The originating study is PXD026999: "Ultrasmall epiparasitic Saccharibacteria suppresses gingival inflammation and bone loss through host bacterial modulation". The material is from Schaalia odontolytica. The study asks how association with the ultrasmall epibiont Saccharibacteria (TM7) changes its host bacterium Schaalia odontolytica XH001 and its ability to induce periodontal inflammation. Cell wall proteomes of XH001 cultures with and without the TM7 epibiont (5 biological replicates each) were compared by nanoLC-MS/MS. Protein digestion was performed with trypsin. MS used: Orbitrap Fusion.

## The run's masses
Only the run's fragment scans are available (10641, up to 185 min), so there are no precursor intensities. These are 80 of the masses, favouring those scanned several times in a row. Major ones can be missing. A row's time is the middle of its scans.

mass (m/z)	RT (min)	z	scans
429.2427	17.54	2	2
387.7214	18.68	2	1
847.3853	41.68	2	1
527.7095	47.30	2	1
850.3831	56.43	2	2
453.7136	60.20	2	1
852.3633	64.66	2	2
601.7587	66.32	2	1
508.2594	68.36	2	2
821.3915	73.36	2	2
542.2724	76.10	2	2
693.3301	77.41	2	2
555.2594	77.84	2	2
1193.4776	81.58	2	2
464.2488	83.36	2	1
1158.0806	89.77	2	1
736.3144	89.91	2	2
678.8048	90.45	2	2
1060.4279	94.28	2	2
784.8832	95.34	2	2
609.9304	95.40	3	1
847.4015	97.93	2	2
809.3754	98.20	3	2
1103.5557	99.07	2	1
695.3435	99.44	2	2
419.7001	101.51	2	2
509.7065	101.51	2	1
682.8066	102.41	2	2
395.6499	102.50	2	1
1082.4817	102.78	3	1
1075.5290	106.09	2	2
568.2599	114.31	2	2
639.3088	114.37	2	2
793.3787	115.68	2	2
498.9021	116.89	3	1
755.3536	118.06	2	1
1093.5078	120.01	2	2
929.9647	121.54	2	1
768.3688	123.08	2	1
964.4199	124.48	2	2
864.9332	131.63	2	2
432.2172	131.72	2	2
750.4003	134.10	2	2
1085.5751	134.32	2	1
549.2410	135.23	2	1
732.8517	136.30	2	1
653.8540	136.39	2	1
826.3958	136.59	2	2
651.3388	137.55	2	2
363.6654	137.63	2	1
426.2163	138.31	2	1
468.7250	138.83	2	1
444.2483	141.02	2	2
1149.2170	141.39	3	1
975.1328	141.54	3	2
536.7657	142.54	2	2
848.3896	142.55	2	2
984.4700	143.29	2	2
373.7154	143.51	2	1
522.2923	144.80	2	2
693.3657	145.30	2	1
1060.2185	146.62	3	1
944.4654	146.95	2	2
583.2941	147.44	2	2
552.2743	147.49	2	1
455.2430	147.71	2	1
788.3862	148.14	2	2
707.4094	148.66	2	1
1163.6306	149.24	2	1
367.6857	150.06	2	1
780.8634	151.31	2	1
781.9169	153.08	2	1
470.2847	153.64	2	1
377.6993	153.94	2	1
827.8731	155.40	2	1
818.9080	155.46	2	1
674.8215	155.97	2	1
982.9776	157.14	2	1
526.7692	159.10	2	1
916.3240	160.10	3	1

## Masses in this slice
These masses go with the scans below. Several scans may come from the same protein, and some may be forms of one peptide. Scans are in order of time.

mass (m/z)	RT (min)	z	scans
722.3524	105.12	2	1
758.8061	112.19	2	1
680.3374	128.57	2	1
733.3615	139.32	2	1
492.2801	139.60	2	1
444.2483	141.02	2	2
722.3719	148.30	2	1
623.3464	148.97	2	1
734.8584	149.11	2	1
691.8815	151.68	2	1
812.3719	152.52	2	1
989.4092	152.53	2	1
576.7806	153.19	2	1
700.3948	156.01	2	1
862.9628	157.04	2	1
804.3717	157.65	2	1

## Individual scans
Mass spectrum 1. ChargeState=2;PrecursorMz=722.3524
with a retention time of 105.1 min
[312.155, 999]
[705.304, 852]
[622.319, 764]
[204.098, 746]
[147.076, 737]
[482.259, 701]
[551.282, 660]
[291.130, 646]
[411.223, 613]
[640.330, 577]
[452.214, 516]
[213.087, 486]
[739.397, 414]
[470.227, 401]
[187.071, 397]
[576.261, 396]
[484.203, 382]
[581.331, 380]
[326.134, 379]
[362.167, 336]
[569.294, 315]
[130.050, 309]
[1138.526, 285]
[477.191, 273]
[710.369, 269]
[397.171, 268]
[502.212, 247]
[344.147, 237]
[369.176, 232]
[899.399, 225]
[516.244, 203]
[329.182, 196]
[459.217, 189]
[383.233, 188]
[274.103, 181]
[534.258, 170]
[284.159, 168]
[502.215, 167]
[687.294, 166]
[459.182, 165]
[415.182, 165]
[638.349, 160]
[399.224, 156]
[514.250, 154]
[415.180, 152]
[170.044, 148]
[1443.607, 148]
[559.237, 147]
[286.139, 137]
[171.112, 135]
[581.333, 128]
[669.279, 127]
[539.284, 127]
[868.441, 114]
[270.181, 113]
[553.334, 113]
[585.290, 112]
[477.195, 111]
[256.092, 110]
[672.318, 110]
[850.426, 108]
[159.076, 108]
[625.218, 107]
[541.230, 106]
Sequence: GTPDVVAVEVDASGQ
Confidence: confident
Source protein: Ketol-acid reductoisomerase (NADP(+)) (ilvC, A0A0V8RR97)
Ion assignments: 130.050 (y1-NH3); 147.076 (y1); 159.076 (b2); 171.112 (int(VA)); 187.071 (y2-NH3); 204.098 (y2); 213.087 (int(PD)); 270.181 (int(VVA)); 274.103 (y3-NH3); 286.139 (int(VDA)); 291.130 (y3); 312.155 (int(PDV)); 326.134 (int(EVD-H2O)); 344.147 (int(EVD)); 362.167 (y4); 399.224 (int(VAVE)); 411.223 (int(PDVV)); 415.182 (int(EVDA)); 452.214 (b5-H2O); 459.182 (y5-H2O); 470.227 (b5); 477.195 (y5); 482.259 (int(PDVVA)); 551.282 (b6-H2O); 559.237 (y6-NH3); 569.294 (b6); 576.261 (y6); 581.331 (int(PDVVAV)); 622.319 (b7-H2O); 640.330 (b7); 687.294 (y7-H2O); 705.304 (y7); 739.397 (b8); 850.426 (b9-H2O); 868.441 (b9)

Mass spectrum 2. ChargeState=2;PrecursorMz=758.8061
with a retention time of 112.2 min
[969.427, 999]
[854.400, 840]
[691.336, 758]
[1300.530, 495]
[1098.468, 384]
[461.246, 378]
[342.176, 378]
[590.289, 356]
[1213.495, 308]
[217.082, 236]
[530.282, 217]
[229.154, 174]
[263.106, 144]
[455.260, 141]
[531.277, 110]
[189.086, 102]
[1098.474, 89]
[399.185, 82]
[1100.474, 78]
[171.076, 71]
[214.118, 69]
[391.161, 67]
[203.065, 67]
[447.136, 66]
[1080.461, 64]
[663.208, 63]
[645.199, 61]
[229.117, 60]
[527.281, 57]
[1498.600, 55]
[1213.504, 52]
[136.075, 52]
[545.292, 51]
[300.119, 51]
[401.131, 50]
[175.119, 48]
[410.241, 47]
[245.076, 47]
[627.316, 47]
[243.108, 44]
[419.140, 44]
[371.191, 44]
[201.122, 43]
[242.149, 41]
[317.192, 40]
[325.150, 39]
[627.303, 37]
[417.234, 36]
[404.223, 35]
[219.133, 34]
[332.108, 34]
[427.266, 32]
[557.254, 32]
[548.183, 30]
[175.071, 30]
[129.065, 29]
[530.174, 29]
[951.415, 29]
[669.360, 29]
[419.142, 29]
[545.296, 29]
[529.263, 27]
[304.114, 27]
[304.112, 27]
Sequence: TDSDEDYTEGSAAR
Confidence: confident
Source protein: Ketol-acid reductoisomerase (NADP(+)) (ilvC, A0A0V8RR97)
Ion assignments: 136.075 (immonium Y); 175.071 (int(DS-CO)); 175.119 (y1); 189.086 (a2); 203.065 (int(DS)); 217.082 (b2); 245.076 (int(DE)); 304.114 (b3); 317.192 (y3); 332.108 (int(SDE)); 401.131 (b4-H2O); 404.223 (y4); 419.142 (b4); 447.136 (int(DSDE)); 461.246 (y5); 530.174 (b5-H2O); 548.183 (b5); 590.289 (y6); 645.199 (b6-H2O); 663.208 (b6); 691.336 (y7); 854.400 (y8); 951.415 (y9-H2O); 969.427 (y9); 1080.461 (y10-H2O); 1098.468 (y10); 1213.495 (y11); 1300.530 (y12)

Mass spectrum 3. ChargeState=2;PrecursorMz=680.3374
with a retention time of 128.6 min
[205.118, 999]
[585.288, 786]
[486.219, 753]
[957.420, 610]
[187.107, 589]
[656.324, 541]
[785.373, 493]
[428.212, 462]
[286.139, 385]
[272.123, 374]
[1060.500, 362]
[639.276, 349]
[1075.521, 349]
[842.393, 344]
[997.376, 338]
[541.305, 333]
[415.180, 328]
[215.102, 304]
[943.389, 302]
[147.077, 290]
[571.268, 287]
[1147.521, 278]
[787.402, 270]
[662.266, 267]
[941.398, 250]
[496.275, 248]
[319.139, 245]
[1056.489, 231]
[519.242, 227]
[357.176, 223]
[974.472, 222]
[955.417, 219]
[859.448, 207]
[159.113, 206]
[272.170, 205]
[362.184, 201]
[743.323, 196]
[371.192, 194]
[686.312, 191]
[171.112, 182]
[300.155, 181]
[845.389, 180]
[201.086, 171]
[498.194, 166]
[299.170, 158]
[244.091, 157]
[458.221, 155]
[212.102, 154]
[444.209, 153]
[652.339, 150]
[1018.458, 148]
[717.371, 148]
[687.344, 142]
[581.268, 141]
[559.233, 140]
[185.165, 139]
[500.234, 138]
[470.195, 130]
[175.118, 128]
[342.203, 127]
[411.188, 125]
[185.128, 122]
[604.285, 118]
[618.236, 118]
Sequence: DVAEAVAEGDVVSV
Confidence: confident
Source protein: Ketol-acid reductoisomerase (NADP(+)) (ilvC, A0A0V8RR97)
Ion assignments: 187.107 (a2); 205.118 (y2); 215.102 (b2); 272.123 (int(AEA)); 286.139 (b3); 300.155 (int(VAE)); 357.176 (int(VAEG)); 371.192 (int(VAEA)); 415.180 (b4); 458.221 (a5); 486.219 (b5); 585.288 (b6); 656.324 (b7); 785.373 (b8); 842.393 (b9); 957.420 (b10); 1056.489 (b11)

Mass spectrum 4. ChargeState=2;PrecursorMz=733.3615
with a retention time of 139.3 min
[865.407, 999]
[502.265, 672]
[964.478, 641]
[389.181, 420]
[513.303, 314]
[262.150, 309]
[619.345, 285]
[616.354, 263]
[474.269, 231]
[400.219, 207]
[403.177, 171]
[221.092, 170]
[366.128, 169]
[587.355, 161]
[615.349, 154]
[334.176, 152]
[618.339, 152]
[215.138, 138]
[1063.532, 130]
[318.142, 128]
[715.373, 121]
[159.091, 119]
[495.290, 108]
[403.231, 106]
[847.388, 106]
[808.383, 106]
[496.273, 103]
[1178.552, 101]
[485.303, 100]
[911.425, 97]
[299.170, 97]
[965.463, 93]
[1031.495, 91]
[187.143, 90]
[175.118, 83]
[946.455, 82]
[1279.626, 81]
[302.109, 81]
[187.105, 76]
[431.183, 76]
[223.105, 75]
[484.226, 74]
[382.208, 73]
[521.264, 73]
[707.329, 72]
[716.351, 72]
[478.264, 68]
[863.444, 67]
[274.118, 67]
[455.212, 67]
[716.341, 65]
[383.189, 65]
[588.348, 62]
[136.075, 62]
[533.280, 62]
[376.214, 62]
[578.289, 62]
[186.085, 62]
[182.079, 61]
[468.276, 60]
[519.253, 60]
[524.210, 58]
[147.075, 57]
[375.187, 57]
Sequence: VSTDVVGTEMAGATK
Confidence: confident
Source protein: Glycerol-3-phosphate dehydrogenase [NAD(P)+] (gpsA, A0A0V8RSU6)
Ion assignments: 187.105 (b2); 376.214 (y4); 403.177 (b4); 484.226 (b5-H2O); 578.289 (y6); 707.329 (y7); 808.383 (y8); 847.388 (y9-H2O); 865.407 (y9); 946.455 (y10-H2O); 964.478 (y10); 1063.532 (y11); 1178.552 (y12)

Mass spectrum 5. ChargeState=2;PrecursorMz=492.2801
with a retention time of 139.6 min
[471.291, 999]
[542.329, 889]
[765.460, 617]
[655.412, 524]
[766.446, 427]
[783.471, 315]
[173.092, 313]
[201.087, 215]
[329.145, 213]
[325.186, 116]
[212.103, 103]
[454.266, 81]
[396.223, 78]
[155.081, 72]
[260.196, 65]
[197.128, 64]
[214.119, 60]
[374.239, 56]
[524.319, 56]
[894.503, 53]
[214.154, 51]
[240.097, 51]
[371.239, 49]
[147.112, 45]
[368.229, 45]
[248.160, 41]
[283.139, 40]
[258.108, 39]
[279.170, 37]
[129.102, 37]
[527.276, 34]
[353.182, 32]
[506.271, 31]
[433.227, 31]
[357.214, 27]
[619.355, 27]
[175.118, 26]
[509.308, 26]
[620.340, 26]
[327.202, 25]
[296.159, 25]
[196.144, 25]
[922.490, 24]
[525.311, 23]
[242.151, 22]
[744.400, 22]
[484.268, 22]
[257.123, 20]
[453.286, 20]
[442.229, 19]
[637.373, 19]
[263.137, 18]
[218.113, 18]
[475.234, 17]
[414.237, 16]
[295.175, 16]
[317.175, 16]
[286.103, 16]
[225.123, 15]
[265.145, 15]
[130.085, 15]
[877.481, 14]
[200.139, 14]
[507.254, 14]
Sequence: AEQIAPNLK
Confidence: confident
Source protein: Ketol-acid reductoisomerase (NADP(+)) (ilvC, A0A0V8RR97)
Ion assignments: 129.102 (y1-H2O); 130.085 (y1-NH3); 147.112 (y1); 173.092 (a2); 201.087 (b2); 212.103 (int(PN)); 214.154 (int(QI-CO)); 240.097 (int(EQ-H2O)); 242.151 (int(QI)); 258.108 (int(EQ)); 260.196 (y2); 283.139 (int(APN)); 325.186 (int(PNL)); 329.145 (b3); 357.214 (y3-NH3); 374.239 (y3); 396.223 (int(IAPN)); 414.237 (a4); 442.229 (b4); 454.266 (y4-NH3); 471.291 (y4); 542.329 (y5); 655.412 (y6); 766.446 (y7-NH3); 783.471 (y7); 894.503 (y8-H2O)

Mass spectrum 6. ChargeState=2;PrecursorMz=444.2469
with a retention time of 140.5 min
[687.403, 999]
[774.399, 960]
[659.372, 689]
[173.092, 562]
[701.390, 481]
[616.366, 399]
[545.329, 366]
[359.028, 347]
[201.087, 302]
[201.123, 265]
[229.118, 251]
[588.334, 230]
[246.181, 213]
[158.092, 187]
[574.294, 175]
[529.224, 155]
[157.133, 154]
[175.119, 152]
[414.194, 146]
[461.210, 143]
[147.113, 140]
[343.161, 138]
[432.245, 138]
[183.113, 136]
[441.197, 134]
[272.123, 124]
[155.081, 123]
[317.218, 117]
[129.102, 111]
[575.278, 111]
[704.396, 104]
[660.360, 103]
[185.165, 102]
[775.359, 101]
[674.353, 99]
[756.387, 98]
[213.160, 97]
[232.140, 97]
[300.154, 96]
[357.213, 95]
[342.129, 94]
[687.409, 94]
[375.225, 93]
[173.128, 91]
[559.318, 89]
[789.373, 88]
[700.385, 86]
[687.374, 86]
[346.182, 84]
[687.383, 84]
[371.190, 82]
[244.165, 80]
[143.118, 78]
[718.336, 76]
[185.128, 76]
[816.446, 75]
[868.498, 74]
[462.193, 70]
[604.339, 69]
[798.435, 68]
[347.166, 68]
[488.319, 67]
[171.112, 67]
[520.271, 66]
Sequence: AEAAGLEVK
Confidence: confident
Source protein: Ketol-acid reductoisomerase (NADP(+)) (ilvC, A0A0V8RR97)
Ion assignments: 129.102 (y1-H2O); 147.113 (y1); 173.092 (a2); 201.087 (b2); 246.181 (y2); 272.123 (b3); 300.154 (int(GLE)); 343.161 (b4); 357.213 (y3-H2O); 371.190 (int(AGLE)); 375.225 (y3); 545.329 (y5); 616.366 (y6); 687.403 (y7); 798.435 (y8-H2O); 816.446 (y8)

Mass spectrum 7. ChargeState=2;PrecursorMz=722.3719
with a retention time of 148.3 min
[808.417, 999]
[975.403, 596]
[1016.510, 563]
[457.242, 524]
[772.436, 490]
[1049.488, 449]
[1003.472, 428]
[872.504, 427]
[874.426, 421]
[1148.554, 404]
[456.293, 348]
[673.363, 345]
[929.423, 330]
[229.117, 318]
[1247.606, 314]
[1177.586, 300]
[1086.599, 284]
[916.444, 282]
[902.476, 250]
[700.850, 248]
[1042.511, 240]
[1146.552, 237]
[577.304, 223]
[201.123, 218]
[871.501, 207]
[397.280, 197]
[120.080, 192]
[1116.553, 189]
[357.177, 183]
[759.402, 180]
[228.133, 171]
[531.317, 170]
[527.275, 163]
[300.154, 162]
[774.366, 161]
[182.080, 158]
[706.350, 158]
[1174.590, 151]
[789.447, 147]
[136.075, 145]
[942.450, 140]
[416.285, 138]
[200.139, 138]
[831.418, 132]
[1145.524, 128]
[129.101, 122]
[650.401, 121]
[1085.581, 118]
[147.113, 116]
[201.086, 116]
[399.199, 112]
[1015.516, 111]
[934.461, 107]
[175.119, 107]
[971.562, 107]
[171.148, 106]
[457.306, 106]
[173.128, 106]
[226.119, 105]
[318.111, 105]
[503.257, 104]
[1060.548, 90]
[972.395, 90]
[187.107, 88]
Sequence: DSGVDVVVGLRPGSS
Confidence: possible
Source protein: Ketol-acid reductoisomerase (NADP(+)) (ilvC, A0A0V8RR97), if the peptide is right
Ion assignments: 503.257 (y5); 673.363 (y7); 772.436 (y8); 871.501 (y9); 1085.581 (y11)

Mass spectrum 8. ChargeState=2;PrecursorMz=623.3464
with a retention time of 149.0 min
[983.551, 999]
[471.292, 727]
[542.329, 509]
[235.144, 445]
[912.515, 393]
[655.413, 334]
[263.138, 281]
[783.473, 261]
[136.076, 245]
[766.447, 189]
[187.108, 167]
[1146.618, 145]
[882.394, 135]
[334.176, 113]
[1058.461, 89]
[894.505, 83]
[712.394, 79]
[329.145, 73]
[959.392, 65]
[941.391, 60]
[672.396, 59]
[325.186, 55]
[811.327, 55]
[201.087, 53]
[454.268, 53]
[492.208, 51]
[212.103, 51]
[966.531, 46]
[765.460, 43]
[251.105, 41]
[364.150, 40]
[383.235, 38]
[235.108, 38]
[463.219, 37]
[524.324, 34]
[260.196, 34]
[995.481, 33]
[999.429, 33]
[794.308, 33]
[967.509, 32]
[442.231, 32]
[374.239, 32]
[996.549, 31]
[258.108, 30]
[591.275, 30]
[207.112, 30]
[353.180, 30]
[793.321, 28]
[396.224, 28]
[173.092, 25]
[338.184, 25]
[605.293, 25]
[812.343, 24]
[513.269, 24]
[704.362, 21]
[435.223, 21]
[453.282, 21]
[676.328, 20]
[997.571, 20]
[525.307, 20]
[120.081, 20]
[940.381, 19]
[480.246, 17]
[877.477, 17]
Against scan 5, this peptide measures about 262.13 Da heavier. Shared peaks include scan 5's y2, y3, y4, y5, y6 and y7. Moved by the same mass: that scan's b2 to 463.219 (b4 here), b3 to 591.275 (b5 here), b4 to 704.362 (b6 here).
Sequence: VYAEQIAPNLK
Confidence: confident
Source protein: Ketol-acid reductoisomerase (NADP(+)) (ilvC, A0A0V8RR97)
Ion assignments: 136.076 (immonium Y); 173.092 (int(AE-CO)); 201.087 (int(AE)); 207.112 (int(YA-CO)); 212.103 (int(PN)); 235.108 (int(YA)); 235.144 (a2); 258.108 (int(EQ)); 260.196 (y2); 263.138 (b2); 325.186 (int(PNL)); 329.145 (int(AEQ)); 334.176 (b3); 364.150 (int(YAE)); 374.239 (y3); 396.224 (int(IAPN)); 435.223 (a4); 442.231 (int(AEQI)); 453.282 (y4-H2O); 454.268 (y4-NH3); 463.219 (b4); 471.292 (y4); 492.208 (int(YAEQ)); 525.307 (y5-NH3); 542.329 (y5); 591.275 (b5); 655.413 (y6); 704.362 (b6); 766.447 (y7-NH3); 783.473 (y7); 894.505 (y8-H2O); 912.515 (y8); 966.531 (y9-NH3); 983.551 (y9); 1146.618 (y10)

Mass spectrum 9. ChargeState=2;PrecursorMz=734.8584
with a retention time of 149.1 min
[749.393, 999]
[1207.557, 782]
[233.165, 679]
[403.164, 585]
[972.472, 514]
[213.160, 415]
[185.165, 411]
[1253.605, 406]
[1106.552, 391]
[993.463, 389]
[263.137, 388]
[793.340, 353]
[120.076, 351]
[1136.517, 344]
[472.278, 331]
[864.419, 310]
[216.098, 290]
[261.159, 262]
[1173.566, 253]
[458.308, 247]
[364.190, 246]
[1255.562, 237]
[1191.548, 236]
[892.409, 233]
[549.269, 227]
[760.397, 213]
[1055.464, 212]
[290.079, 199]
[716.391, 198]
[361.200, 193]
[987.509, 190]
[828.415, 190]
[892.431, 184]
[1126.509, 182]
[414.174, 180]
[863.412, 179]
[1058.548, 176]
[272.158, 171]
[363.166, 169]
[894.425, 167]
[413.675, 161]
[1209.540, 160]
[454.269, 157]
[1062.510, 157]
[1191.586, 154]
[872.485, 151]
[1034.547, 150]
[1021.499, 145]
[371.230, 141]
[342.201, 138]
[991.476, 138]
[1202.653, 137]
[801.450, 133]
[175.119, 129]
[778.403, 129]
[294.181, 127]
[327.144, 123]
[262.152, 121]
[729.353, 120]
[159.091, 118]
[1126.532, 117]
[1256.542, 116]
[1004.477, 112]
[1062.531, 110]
Sequence: FIADQDNGALEFK picked at isotope +1
Confidence: likely
Source protein: Ketol-acid reductoisomerase (NADP(+)) (ilvC, A0A0V8RR97), if the peptide is right
Ion assignments: 233.165 (a2); 261.159 (b2); 294.181 (y2); 760.397 (y7-H2O); 778.403 (y7); 1004.477 (y9-NH3); 1021.499 (y9); 1136.517 (y10); 1207.557 (y11)

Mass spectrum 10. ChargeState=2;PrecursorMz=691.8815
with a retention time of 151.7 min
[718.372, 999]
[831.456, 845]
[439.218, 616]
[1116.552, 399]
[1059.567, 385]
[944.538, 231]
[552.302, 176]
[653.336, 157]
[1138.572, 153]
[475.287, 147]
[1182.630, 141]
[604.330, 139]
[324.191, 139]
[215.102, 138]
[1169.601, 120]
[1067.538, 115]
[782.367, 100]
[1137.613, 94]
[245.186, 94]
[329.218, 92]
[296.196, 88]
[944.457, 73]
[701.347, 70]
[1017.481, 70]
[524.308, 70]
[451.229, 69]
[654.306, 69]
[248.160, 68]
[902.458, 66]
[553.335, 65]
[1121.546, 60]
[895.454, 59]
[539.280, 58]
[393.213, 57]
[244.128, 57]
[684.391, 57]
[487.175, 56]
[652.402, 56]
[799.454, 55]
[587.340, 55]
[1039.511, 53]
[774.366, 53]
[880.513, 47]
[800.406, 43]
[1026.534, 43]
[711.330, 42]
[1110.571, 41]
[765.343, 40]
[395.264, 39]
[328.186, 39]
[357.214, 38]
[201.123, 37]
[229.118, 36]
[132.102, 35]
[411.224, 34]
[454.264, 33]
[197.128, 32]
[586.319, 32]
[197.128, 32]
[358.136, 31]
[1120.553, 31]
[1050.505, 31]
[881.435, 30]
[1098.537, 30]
Sequence: (-17.03)-QIVDLINEGGITK
Confidence: confident
Source protein: Ketol-acid reductoisomerase (NADP(+)) (ilvC, A0A0V8RR97)
Ion assignments: 197.128 (a2); 201.123 (int(DL-CO)); 215.102 (int(VD)); 229.118 (int(DL)); 248.160 (y2); 296.196 (a3); 324.191 (b3); 328.186 (int(IVD)); 358.136 (int(NEGG)); 411.224 (a4); 439.218 (b4); 475.287 (y5); 524.308 (a5); 552.302 (b5); 586.319 (y6-H2O); 604.330 (y6); 701.347 (y7-NH3); 718.372 (y7); 831.456 (y8); 944.538 (y9); 1059.567 (y10)

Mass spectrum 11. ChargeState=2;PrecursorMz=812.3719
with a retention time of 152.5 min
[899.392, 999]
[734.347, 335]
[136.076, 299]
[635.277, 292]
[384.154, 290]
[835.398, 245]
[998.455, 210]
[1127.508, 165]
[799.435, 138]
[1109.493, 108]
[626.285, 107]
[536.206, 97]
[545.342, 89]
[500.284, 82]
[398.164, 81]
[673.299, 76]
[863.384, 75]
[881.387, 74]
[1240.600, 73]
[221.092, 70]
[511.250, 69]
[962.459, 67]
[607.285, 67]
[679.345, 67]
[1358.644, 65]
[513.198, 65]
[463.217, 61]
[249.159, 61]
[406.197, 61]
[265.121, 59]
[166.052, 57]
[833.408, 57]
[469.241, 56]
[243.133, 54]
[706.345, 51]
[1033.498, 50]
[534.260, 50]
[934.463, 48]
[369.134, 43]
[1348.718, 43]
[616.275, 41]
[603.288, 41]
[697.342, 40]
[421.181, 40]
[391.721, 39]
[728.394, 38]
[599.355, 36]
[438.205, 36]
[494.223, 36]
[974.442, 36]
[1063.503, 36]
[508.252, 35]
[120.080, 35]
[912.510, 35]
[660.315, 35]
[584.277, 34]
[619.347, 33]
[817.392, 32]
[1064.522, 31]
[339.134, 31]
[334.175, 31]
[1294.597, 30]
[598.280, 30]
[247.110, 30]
Sequence: YGYIEVPEGHDVVM(+15.99)
Confidence: confident
Source protein: Ketol-acid reductoisomerase (NADP(+)) (ilvC, A0A0V8RR97)
Ion assignments: 136.076 (immonium Y); 166.052 (y1); 221.092 (b2); 243.133 (int(IE)); 247.110 (y2-H2O); 265.121 (y2); 334.175 (int(GYI)); 384.154 (b3); 406.197 (int(YIE)); 421.181 (int(PEGH)); 463.217 (int(GYIE)); 536.206 (int(PEGHD)); 616.275 (y5); 626.285 (b5); 635.277 (int(PEGHDV)); 673.299 (y6); 835.398 (y8-CH4SO); 881.387 (y8-H2O); 899.392 (y8); 934.463 (y9-CH4SO); 998.455 (y9); 1063.503 (y10-CH4SO); 1109.493 (y10-H2O); 1127.508 (y10); 1240.600 (y11)

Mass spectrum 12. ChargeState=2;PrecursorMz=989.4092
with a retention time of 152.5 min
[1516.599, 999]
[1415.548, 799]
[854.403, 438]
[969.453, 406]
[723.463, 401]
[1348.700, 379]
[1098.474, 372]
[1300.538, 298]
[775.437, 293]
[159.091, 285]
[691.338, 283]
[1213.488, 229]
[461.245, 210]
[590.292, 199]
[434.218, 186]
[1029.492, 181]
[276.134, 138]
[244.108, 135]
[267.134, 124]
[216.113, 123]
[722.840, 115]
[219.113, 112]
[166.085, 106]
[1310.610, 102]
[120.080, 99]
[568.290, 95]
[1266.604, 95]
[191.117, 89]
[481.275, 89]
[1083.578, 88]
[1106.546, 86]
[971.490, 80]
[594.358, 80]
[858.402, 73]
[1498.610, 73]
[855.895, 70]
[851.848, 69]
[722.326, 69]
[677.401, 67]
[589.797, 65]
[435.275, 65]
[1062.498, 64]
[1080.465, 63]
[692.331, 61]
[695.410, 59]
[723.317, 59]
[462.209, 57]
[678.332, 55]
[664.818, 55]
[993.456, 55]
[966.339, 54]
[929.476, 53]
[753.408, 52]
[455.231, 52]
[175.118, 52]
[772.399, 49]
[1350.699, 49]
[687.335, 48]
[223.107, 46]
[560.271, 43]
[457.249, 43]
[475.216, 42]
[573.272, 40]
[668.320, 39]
Compared with scan 2, this peptide measures about 461.21 Da heavier. Recurring here: that scan's y1, y5, y6, y7, y8, y10, y11 and y12.
Sequence: AFGWTDSDEDYTEGSAAR
Confidence: confident
Source protein: Ketol-acid reductoisomerase (NADP(+)) (ilvC, A0A0V8RR97)
Ion assignments: 120.080 (immonium F); 159.091 (immonium W); 175.118 (y1); 191.117 (a2); 216.113 (int(GW-CO)); 219.113 (b2); 244.108 (int(GW)); 276.134 (b3); 434.218 (a4); 461.245 (y5); 462.209 (b4); 573.272 (y6-NH3); 590.292 (y6); 691.338 (y7); 851.848 (y15++); 854.403 (y8); 1080.465 (y10-H2O); 1098.474 (y10); 1213.488 (y11); 1300.538 (y12); 1415.548 (y13); 1498.610 (y14-H2O); 1516.599 (y14)

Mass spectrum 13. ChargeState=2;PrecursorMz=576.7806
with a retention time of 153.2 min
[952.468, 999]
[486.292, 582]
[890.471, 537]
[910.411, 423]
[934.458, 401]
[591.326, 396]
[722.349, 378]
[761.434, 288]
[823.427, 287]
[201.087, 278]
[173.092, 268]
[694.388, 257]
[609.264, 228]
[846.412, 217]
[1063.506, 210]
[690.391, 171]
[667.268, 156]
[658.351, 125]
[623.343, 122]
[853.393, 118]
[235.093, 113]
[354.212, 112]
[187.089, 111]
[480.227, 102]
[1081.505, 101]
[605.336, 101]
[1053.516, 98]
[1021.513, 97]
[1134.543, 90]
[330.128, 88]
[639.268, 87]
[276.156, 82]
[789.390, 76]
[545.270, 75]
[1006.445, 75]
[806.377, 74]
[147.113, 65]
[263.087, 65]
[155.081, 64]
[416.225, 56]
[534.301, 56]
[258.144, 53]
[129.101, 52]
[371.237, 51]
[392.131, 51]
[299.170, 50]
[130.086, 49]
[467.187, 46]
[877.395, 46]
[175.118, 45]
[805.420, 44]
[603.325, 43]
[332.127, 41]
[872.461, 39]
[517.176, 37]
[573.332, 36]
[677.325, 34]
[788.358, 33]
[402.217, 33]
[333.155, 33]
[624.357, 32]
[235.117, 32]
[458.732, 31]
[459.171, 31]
Sequence: AEEEAHPIEK
Confidence: confident
Source protein: Ketol-acid reductoisomerase (NADP(+)) (ilvC, A0A0V8RR97)
Ion assignments: 129.101 (y1-H2O); 130.086 (y1-NH3); 147.113 (y1); 173.092 (a2); 201.087 (b2); 235.117 (int(HP)); 258.144 (y2-H2O); 276.156 (y2); 330.128 (b3); 459.171 (b4); 467.187 (int(EEAH)); 486.292 (y4); 605.336 (y5-H2O); 623.343 (y5); 639.268 (a6); 667.268 (b6); 694.388 (y6); 805.420 (y7-H2O); 823.427 (y7); 877.395 (b8); 934.458 (y8-H2O); 952.468 (y8); 1006.445 (b9); 1063.506 (y9-H2O); 1081.505 (y9)

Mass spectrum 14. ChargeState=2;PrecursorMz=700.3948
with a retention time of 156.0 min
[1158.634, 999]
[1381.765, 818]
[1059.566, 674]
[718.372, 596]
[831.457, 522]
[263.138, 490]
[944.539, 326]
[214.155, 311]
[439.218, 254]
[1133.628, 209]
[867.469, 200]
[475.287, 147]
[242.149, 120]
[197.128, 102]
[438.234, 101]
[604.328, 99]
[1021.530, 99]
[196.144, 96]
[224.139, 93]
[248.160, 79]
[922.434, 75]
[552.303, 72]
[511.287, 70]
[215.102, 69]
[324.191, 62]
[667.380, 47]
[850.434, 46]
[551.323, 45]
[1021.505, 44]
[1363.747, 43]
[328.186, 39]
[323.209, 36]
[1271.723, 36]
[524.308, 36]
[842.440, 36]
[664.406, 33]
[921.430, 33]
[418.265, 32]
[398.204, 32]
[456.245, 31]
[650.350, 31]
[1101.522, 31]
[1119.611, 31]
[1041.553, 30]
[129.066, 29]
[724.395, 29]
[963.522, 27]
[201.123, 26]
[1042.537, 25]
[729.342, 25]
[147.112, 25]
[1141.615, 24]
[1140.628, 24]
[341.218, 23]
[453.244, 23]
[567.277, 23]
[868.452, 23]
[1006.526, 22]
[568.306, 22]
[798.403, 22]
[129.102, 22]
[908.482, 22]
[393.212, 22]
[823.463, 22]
Relative to scan 10, the neutral mass is about 17.03 Da heavier. Recurring here: that scan's y2, y5, y6, y7, y8, y9 and y10. Shifted by that mass: that scan's b3 to 341.218, b4 to 456.245.
Sequence: QIVDLINEGGITK
Confidence: confident
Source protein: Ketol-acid reductoisomerase (NADP(+)) (ilvC, A0A0V8RR97)
Ion assignments: 129.102 (y1-H2O); 147.112 (y1); 214.155 (a2); 215.102 (int(VD)); 224.139 (b2-H2O); 242.149 (b2); 248.160 (y2); 323.209 (b3-H2O); 324.191 (b3-NH3); 328.186 (int(IVD)); 341.218 (b3); 418.265 (y4); 438.234 (b4-H2O); 439.218 (b4-NH3); 456.245 (b4); 475.287 (y5); 551.323 (b5-H2O); 552.303 (b5-NH3); 604.328 (y6); 664.406 (b6-H2O); 718.372 (y7); 831.457 (y8); 944.539 (y9); 1021.530 (b10-H2O); 1041.553 (y10-H2O); 1042.537 (y10-NH3); 1059.566 (y10); 1140.628 (y11-H2O); 1141.615 (y11-NH3); 1158.634 (y11); 1271.723 (y12)

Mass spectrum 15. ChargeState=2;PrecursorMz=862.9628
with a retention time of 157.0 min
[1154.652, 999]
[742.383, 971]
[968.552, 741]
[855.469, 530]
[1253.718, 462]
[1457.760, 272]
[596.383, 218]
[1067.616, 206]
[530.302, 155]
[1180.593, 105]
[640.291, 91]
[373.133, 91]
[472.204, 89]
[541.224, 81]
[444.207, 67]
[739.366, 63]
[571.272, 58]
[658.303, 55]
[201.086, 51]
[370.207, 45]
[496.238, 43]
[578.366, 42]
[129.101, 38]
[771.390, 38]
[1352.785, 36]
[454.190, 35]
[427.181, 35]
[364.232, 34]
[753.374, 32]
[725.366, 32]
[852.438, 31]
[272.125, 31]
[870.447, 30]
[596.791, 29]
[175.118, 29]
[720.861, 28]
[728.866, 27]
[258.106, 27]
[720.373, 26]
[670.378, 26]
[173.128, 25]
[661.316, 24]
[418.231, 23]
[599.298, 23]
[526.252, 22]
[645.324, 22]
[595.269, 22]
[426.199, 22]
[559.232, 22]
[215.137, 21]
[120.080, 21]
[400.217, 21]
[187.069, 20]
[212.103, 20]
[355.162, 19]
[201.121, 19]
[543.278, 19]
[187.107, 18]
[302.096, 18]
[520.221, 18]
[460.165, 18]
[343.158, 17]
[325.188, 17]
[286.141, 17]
Sequence: AEGDVVSVLLPDQVQR
Confidence: confident
Source protein: Ketol-acid reductoisomerase (NADP(+)) (ilvC, A0A0V8RR97)
Ion assignments: 175.118 (y1); 187.069 (int(EG)); 187.107 (int(VS)); 201.086 (b2); 258.106 (b3); 272.125 (int(GDV)); 302.096 (int(EGD)); 343.158 (int(DQV)); 373.133 (b4); 444.207 (a5); 454.190 (b5-H2O); 472.204 (b5); 530.302 (y4); 543.278 (a6); 571.272 (b6); 640.291 (b7-H2O); 645.324 (y5); 658.303 (b7); 725.366 (y6-NH3); 739.366 (b8-H2O); 742.383 (y6); 852.438 (b9-H2O); 855.469 (y7); 870.447 (b9); 968.552 (y8); 1067.616 (y9); 1154.652 (y10); 1253.718 (y11); 1352.785 (y12)

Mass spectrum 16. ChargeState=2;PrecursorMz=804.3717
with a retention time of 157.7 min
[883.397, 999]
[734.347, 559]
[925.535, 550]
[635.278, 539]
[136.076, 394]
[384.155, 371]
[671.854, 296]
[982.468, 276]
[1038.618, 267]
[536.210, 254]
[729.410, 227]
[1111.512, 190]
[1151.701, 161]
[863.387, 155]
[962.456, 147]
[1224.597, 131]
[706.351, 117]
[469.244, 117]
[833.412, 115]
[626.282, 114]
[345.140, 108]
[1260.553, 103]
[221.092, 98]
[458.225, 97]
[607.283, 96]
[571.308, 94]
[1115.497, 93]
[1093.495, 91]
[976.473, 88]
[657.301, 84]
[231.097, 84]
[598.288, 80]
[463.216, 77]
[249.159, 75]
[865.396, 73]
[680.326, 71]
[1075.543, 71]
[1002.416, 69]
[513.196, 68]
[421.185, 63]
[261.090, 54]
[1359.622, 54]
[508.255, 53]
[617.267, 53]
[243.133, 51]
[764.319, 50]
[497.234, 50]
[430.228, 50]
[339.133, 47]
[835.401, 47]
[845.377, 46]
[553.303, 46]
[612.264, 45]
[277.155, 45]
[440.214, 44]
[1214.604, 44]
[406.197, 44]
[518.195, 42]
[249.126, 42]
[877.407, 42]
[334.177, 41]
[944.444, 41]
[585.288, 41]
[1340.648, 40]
Relative to scan 11, the neutral mass is about 16.00 Da lighter. The peaks in common include scan 11's b2, b3 and b5. Moved by the same mass: scan 11's y2 to 249.126, y6 to 657.301, y8 to 883.397, y9 to 982.468, y10 to 1111.512.
Sequence: YGYIEVPEGHDVVM
Confidence: confident
Source protein: Ketol-acid reductoisomerase (NADP(+)) (ilvC, A0A0V8RR97)
Ion assignments: 136.076 (immonium Y); 221.092 (b2); 249.126 (y2); 334.177 (int(GYI)); 384.155 (b3); 406.197 (int(YIE)); 421.185 (int(PEGH)); 463.216 (int(GYIE)); 469.244 (a4); 497.234 (b4); 536.210 (int(PEGHD)); 598.288 (a5); 626.282 (b5); 635.278 (int(PEGHDV)); 657.301 (y6); 883.397 (y8); 982.468 (y9); 1093.495 (y10-H2O); 1111.512 (y10); 1224.597 (y11); 1260.553 (b11); 1359.622 (b12)

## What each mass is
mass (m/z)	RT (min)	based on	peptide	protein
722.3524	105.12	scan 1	GTPDVVAVEVDASGQ	ilvC
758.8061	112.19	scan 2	TDSDEDYTEGSAAR	ilvC
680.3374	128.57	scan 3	DVAEAVAEGDVVSV	ilvC
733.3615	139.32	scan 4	VSTDVVGTEMAGATK	gpsA
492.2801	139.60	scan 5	AEQIAPNLK	ilvC
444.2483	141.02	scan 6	AEAAGLEVK	ilvC
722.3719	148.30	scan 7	DSGVDVVVGLRPGSS (uncertain)	ilvC, if the peptide is right
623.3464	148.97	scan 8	VYAEQIAPNLK	ilvC
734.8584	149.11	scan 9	FIADQDNGALEFK picked at isotope +1 (uncertain)	ilvC, if the peptide is right
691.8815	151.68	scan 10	(-17.03)-QIVDLINEGGITK	ilvC
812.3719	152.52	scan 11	YGYIEVPEGHDVVM(+15.99)	ilvC
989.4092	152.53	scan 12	AFGWTDSDEDYTEGSAAR	ilvC
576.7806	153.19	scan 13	AEEEAHPIEK	ilvC
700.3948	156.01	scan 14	QIVDLINEGGITK	ilvC
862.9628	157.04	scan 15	AEGDVVSVLLPDQVQR	ilvC
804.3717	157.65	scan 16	YGYIEVPEGHDVVM	ilvC

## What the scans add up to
- Scans 1, 2, 3, 5, 6, 8, 10, 11, 12, 13, 14, 15 and 16: 11 peptides of Ketol-acid reductoisomerase (NADP(+)) (ilvC, A0A0V8RR97). These scans cover residues 57-87, 89-99, 114-127, 146-160, 234-246, 307-316 and 324-341 of its 341 residues. Scans 7 and 9 may belong here too.